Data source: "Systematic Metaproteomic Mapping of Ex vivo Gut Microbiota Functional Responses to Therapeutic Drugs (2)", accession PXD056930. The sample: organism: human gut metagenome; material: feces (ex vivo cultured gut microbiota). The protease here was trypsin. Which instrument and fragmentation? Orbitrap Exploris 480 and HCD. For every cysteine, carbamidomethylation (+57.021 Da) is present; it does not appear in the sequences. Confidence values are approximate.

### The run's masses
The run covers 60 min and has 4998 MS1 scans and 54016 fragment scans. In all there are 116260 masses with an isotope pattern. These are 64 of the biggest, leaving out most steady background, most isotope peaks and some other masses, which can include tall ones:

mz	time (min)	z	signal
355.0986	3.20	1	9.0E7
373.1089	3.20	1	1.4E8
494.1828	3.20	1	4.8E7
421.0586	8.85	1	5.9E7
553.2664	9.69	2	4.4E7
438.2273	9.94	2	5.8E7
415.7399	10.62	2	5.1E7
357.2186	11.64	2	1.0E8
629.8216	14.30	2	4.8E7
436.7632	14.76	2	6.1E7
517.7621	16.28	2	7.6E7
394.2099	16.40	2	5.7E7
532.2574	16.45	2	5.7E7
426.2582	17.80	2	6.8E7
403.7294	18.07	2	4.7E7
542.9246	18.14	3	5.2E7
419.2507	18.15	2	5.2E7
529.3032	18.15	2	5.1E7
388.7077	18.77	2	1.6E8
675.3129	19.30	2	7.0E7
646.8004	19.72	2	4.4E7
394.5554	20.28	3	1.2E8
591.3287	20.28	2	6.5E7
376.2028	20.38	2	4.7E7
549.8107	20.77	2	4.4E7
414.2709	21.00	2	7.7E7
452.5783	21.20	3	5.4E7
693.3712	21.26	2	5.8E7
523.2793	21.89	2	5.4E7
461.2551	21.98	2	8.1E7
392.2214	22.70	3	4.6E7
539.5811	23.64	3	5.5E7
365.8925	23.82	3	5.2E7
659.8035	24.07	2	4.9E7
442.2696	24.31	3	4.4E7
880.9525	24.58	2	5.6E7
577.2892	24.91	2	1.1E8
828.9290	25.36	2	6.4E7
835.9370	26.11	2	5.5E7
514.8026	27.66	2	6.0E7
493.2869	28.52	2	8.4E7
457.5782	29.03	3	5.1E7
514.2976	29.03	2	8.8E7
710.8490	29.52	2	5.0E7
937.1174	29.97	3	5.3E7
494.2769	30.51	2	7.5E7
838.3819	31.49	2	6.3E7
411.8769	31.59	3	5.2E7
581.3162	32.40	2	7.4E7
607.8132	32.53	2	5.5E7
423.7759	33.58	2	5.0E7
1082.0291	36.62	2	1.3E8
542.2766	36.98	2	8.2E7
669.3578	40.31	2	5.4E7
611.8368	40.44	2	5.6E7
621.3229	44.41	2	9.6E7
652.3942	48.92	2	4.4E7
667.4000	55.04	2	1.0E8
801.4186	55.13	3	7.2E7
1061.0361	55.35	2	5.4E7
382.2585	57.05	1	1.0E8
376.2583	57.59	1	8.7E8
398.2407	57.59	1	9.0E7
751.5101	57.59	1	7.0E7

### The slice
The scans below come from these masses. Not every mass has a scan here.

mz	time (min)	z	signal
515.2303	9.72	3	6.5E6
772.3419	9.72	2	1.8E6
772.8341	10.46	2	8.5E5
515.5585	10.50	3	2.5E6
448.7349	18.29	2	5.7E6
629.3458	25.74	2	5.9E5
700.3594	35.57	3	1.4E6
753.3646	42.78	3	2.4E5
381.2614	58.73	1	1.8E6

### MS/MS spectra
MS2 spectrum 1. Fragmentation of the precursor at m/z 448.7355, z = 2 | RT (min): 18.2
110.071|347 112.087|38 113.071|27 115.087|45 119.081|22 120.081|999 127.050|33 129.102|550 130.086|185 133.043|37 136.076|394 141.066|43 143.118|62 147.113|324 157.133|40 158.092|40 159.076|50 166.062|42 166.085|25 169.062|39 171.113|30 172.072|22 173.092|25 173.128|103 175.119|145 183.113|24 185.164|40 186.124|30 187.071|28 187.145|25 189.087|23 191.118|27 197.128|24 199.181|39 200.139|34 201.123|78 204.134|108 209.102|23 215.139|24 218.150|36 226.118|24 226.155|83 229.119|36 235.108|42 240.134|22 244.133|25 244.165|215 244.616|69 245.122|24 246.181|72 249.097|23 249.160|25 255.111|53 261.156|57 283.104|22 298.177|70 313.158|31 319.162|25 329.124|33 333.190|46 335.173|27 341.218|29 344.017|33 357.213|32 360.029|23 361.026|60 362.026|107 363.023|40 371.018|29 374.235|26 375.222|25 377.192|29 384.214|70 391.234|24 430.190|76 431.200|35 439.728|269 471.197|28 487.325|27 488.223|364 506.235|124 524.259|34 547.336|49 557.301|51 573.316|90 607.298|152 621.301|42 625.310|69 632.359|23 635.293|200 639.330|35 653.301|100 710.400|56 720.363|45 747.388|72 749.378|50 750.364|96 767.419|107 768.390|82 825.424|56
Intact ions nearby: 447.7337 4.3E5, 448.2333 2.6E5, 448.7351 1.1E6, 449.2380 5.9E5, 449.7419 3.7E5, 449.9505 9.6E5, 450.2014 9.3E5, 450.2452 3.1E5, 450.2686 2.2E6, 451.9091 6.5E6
Peak labels:
112.087  Imm-R-NH3
120.081  Imm-F
129.102  y1-H2O
130.086  y1-NH3
136.076  Imm-Y
147.113  y1
159.076  a2
169.062  b2-H2O
187.071  b2
226.155  y2-H2O
244.165  y2
244.616  b4-H2O 2+
377.192  internal-GYR
384.214  y6 2+
391.234  y3
439.728  precursor-H2O 2+
488.223  b4-H2O
506.235  b4
524.259  internal-GYRF
547.336  y4
625.310  a5
635.293  b5-H2O
653.301  b5
710.400  y5
750.364  b6
767.419  y6
Assignment: EGYRFPK
Confidence: 0.99

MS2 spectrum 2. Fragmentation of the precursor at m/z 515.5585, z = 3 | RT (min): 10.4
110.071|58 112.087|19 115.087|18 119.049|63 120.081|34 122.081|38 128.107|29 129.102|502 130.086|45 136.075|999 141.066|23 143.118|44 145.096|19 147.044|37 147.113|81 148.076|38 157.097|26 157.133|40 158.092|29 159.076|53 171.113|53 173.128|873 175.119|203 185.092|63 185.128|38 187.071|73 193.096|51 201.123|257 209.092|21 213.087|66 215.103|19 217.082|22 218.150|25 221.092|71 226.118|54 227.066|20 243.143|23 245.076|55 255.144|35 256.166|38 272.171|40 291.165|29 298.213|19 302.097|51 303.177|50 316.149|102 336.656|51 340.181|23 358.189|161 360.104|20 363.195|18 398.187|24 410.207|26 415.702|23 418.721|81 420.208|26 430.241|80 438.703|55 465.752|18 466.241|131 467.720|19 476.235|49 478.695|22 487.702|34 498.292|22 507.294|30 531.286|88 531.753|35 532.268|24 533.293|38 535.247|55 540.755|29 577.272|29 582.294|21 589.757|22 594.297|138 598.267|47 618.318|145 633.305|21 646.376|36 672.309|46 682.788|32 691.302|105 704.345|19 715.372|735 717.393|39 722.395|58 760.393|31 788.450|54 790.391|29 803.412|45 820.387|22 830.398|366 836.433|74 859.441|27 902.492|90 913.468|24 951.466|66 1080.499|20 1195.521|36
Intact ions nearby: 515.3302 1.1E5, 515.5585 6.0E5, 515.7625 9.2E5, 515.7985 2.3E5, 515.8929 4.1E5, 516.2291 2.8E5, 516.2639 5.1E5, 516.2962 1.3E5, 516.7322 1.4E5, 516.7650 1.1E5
Peak labels:
112.087  Imm-R-NH3
136.075  Imm-Y
158.092  y1-NH3
175.119  y1
193.096  a2
221.092  b2
302.097  internal-GED
303.177  y2
360.104  internal-DEN(+0.98)
410.207  y6-NH3 2+
418.721  y6 2+
466.241  y3
467.720  y7-NH3 2+
476.235  y7 2+
531.753  y8-H2O 2+
540.755  y8 2+
577.272  y4-NH3
589.757  y9-NH3 2+
594.297  y4
598.267  y9 2+
682.788  y11-NH3 2+
691.302  y11 2+
722.395  y5
836.433  y6
951.466  y7
1080.499  y8
1195.521  y9
Assignment: YGEDEN(+0.98)NKQYQR
Confidence: 0.98

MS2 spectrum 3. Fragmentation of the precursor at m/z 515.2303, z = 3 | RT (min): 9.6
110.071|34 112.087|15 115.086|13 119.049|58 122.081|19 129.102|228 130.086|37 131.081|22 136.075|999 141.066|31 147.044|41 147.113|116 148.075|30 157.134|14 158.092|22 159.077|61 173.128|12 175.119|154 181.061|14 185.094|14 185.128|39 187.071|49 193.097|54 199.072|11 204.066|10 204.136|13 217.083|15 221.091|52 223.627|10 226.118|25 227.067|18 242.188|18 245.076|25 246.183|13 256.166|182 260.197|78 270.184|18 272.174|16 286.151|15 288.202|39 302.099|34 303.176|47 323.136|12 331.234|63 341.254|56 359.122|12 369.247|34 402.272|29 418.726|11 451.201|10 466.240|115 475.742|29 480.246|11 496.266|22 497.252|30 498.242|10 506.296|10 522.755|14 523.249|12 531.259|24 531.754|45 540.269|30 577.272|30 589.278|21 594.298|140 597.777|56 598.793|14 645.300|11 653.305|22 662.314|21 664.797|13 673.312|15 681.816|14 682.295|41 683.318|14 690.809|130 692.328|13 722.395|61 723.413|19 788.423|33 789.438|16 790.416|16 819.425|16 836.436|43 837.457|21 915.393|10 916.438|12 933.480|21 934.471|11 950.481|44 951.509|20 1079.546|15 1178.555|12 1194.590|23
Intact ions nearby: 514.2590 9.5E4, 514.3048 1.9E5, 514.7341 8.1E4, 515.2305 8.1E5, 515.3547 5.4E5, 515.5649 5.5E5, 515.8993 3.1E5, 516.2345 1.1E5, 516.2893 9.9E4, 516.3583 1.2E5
Relative to scan 2, this peptide measures about 0.98 Da lighter. The peaks in common include that scan's b2, y1, y2, y3, y4, y5, y6 and y6 2+. Shifted by that mass, divided by the ion's charge: scan 2's y7 to 950.481, y7 2+ to 475.742, y8 2+ to 540.269, y9 2+ to 597.777, y11 2+ to 690.809.
Peak labels:
112.087  Imm-R-NH3
136.075  Imm-Y
158.092  y1-NH3
159.077  internal-GE-CO
175.119  y1
187.071  internal-GE
193.097  a2
217.083  internal-ED-CO
221.091  b2
227.067  internal-ED-H2O
245.076  internal-ED
286.151  y2-NH3
302.099  internal-GED
303.176  y2
418.726  y6 2+
466.240  y3
475.742  y7 2+
531.259  y8-H2O 2+
531.754  y8-NH3 2+
540.269  y8 2+
577.272  y4-NH3
594.298  y4
597.777  y9 2+
682.295  y11-NH3 2+
690.809  y11 2+
722.395  y5
836.436  y6
950.481  y7
Assignment: YGEDENNKQYQR
Confidence: 0.99

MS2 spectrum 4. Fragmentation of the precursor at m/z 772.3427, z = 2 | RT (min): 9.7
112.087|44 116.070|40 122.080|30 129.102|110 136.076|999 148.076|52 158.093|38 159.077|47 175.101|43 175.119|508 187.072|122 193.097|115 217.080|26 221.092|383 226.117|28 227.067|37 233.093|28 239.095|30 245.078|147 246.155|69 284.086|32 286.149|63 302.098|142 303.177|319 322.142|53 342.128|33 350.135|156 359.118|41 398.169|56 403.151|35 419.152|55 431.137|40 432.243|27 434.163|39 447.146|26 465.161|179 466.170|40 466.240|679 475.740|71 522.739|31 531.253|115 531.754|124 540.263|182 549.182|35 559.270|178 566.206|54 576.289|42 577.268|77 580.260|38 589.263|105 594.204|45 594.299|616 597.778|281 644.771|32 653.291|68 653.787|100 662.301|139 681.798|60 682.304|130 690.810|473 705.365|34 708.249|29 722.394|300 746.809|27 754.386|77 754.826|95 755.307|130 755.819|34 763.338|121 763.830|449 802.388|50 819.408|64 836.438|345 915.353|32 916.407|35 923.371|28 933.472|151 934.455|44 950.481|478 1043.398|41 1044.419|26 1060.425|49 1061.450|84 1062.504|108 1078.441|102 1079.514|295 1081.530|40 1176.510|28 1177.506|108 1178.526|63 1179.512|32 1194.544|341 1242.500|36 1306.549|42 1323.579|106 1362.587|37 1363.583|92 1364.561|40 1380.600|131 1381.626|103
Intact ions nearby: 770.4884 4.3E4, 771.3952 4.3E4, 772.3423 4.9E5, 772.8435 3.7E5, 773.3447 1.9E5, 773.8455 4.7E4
Same neutral mass as scan 3, at another charge and at about the same time. The peaks in common include scan 3's y4, y5, y6, y7, y7 2+, y8 2+, y9 2+ and y11 2+.
Peak labels:
112.087  Imm-R-NH3
136.076  Imm-Y
158.093  y1-NH3
159.077  internal-GE-CO
175.119  y1
187.072  internal-GE
193.097  a2
217.080  internal-ED-CO
221.092  b2
227.067  internal-ED-H2O
245.078  internal-ED
284.086  internal-GED-H2O
286.149  y2-NH3
302.098  internal-GED
303.177  y2
322.142  a3
350.135  b3
359.118  internal-DEN
431.137  internal-GEDE
447.146  b4-H2O
465.161  b4
466.240  y3
475.740  y7 2+
531.253  y8-H2O 2+
531.754  y8-NH3 2+
540.263  y8 2+
566.206  a5
576.289  y4-H2O
577.268  y4-NH3
589.263  y9-NH3 2+
594.204  b5
594.299  y4
597.778  y9 2+
653.291  y10-H2O 2+
653.787  y10-NH3 2+
662.301  y10 2+
681.798  y11-H2O 2+
690.810  y11 2+
705.365  y5-NH3
708.249  b6
722.394  y5
763.338  precursor-H2O 2+
763.830  precursor-NH3 2+
819.408  y6-NH3
836.438  y6
950.481  y7
1060.425  b9-H2O
1062.504  y8-NH3
1078.441  b9
1079.514  y8
1194.544  y9
1323.579  y10
1363.583  y11-NH3
1380.600  y11
Assignment: YGEDENNKQYQR
Confidence: 0.99

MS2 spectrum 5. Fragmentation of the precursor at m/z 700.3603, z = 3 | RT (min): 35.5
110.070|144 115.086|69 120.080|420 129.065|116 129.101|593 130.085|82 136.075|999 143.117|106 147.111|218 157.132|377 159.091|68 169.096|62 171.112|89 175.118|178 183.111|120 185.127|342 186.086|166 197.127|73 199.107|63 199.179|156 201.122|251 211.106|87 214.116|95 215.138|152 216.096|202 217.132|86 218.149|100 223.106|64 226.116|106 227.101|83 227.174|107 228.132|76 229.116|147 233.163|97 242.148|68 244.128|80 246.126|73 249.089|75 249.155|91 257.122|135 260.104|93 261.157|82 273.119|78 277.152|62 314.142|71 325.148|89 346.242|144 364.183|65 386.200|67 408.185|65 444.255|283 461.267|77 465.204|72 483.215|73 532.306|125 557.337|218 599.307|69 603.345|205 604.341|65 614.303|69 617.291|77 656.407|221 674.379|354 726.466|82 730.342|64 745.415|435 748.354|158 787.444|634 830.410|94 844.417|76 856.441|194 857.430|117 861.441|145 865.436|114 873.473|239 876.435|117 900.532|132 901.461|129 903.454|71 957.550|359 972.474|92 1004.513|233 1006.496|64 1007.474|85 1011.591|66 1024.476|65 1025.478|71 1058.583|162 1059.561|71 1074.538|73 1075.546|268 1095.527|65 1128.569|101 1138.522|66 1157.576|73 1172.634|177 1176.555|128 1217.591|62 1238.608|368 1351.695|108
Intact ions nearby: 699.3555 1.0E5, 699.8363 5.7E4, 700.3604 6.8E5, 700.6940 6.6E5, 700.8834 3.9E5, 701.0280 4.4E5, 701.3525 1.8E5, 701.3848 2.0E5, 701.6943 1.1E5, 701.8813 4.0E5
Peak labels:
129.101  y1-H2O
130.085  y1-NH3
136.075  Imm-Y
147.111  y1
157.132  a2
185.127  b2
201.122  y2-NH3
214.116  internal-AAA
218.149  y2
242.148  b3
257.122  internal-AGQ
314.142  internal-GQQ
346.242  y3
364.183  internal-SYI
386.200  internal-AADK
461.267  y4
532.306  y5
603.345  y6
674.379  y7
730.342  b7-H2O
745.415  y8
748.354  b7
844.417  b8-NH3
856.441  y9-NH3
861.441  b8
865.436  y16 2+
873.473  y9
1004.513  y10
1006.496  b9-H2O
1007.474  b9-NH3
1075.546  y11
1095.527  b10
1238.608  y12
1351.695  y13
Assignment: IAGQQSYIYAMQAAAADKAK
Confidence: 0.99
Probable second peptide in the scan: EVNTGIMVLPTAR, 2+, precursor 700.89. Ions: y1 175.118, b2 229.116, y4 444.255, y5 557.337, y6 656.407, y7 787.444, y8 900.532, y9 957.550, y11 1172.634

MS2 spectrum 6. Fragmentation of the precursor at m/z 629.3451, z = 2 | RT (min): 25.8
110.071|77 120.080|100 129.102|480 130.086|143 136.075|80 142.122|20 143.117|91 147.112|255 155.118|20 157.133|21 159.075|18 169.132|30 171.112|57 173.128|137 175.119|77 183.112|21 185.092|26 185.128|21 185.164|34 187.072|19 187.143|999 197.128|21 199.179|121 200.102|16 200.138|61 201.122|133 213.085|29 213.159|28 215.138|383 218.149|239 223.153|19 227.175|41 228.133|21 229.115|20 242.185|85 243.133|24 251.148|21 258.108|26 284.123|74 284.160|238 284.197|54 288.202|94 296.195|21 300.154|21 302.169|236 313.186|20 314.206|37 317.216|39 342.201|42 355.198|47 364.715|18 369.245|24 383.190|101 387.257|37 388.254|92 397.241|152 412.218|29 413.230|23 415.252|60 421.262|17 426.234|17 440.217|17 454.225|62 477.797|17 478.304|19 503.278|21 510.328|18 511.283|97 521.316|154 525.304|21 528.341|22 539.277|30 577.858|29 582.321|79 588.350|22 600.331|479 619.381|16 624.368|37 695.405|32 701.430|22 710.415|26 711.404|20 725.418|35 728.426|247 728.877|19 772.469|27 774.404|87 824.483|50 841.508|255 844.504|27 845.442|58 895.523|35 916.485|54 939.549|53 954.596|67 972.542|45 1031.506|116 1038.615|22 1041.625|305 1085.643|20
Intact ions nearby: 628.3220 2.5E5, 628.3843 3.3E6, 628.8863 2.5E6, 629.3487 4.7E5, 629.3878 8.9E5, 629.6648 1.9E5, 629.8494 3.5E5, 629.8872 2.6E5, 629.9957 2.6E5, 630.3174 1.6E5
Peak labels:
175.119  y1
199.179  a2
227.175  b2
314.206  a3
342.201  b3
588.350  y5
774.404  y7
845.442  y8
916.485  y9
1031.506  y10
Assignment: LLDAAGETLAQR
Confidence: 0.90
Probable second peptide in the scan: TLSIIKPDAVAK, 2+, precursor 628.38. Ions: y1 147.112, b2 215.138, y2 218.149, b3 302.169, y3 317.216, y4 388.254, b4 415.252, y5 503.278, b5 528.341, y6 600.331, y7 728.426, y8 841.508, b9 939.549, y9 954.596, b10 1038.615, y10 1041.625

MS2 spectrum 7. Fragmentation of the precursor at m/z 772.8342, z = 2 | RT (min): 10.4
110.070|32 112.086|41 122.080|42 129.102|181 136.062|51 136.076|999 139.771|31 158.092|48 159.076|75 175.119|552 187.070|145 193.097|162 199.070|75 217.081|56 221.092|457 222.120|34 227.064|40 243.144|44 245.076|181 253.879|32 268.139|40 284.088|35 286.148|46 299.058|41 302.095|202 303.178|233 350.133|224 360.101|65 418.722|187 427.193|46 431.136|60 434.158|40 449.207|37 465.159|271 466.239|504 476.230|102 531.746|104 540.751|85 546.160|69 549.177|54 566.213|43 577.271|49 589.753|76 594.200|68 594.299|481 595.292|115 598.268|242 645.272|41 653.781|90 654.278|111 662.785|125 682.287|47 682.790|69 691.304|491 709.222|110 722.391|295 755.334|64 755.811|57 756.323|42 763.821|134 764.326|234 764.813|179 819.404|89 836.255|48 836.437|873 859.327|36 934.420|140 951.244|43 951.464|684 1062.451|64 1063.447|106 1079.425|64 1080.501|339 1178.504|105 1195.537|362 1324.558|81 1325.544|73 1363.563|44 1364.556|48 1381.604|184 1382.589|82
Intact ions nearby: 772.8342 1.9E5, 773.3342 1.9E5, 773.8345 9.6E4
Same neutral mass as scan 2, at another charge and at about the same time. Shared peaks include that scan's y6 2+, y7, y7 2+, y8, y8 2+, y9, y9 2+ and y11 2+.
Peak labels:
112.086  Imm-R-NH3
136.076  Imm-Y
158.092  y1-NH3
159.076  internal-GE-CO
175.119  y1
187.070  internal-GE
193.097  a2
217.081  internal-ED-CO
221.092  b2
227.064  internal-ED-H2O
243.144  internal-NK
245.076  internal-ED
284.088  internal-GED-H2O
286.148  y2-NH3
302.095  internal-GED
303.178  y2
350.133  b3
360.101  internal-DEN(+0.98)
418.722  y6 2+
431.136  internal-GEDE
449.207  y3-NH3
465.159  b4
466.239  y3
476.230  y7 2+
531.746  y8-H2O 2+
540.751  y8 2+
577.271  y4-NH3
589.753  y9-NH3 2+
594.200  b5
594.299  y4
598.268  y9 2+
653.781  y10-H2O 2+
654.278  y10-NH3 2+
662.785  y10 2+
682.287  y11-H2O 2+
682.790  y11-NH3 2+
691.304  y11 2+
709.222  b6
722.391  y5
763.821  precursor-H2O 2+
764.326  precursor-NH3 2+
819.404  y6-NH3
836.437  y6
934.420  y7-NH3
951.464  y7
1079.425  b9
1080.501  y8
1178.504  y9-NH3
1195.537  y9
1324.558  y10
1363.563  y11-H2O
1364.556  y11-NH3
1381.604  y11
Assignment: YGEDEN(+0.98)NKQYQR
Confidence: 0.99

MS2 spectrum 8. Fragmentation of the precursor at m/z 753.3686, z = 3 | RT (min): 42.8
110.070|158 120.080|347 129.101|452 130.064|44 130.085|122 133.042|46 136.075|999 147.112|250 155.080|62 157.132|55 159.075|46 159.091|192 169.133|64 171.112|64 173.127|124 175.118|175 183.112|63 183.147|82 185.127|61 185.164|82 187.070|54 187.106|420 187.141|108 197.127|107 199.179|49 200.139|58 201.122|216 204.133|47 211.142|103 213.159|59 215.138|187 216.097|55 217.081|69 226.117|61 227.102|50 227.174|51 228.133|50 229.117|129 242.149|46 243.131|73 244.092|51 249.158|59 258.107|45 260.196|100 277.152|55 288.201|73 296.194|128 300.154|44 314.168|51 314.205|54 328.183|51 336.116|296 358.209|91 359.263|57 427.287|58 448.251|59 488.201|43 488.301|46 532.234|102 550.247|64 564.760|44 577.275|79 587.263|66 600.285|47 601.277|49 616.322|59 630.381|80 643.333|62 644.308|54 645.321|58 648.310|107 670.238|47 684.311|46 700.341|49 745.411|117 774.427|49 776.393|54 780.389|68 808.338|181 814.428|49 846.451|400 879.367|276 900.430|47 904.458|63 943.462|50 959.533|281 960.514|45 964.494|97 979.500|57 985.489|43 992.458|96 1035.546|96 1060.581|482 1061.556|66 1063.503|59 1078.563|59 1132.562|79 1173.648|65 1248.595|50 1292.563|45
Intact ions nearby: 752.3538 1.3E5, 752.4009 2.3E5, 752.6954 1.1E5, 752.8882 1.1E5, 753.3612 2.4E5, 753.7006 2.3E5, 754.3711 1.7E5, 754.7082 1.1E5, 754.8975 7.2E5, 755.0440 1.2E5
Peak labels:
133.042  Imm-C(cam)
173.127  a2
175.118  y1
183.112  b2-H2O
201.122  b2
288.201  y2
296.194  b3-H2O
314.205  b3
427.287  b4
577.275  y4
648.310  y5
808.338  y6
879.367  y7
992.458  y8
1063.503  y9
1292.563  y12
Assignment: VTLLVGPGNN(+0.98)GGDALACACELR
Confidence: 0.75
Other contenders: VTLLVGPGN(+0.98)NGGDALACACELR - 0.10

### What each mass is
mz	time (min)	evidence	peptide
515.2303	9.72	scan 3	YGEDENNKQYQR
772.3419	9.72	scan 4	YGEDENNKQYQR
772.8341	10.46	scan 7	YGEDEN(+0.98)NKQYQR
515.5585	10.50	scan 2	YGEDEN(+0.98)NKQYQR
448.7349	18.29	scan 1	EGYRFPK
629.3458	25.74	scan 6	LLDAAGETLAQR
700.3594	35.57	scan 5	IAGQQSYIYAMQAAAADKAK
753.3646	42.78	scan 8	VTLLVGPGNN(+0.98)GGDALACACELR (uncertain)
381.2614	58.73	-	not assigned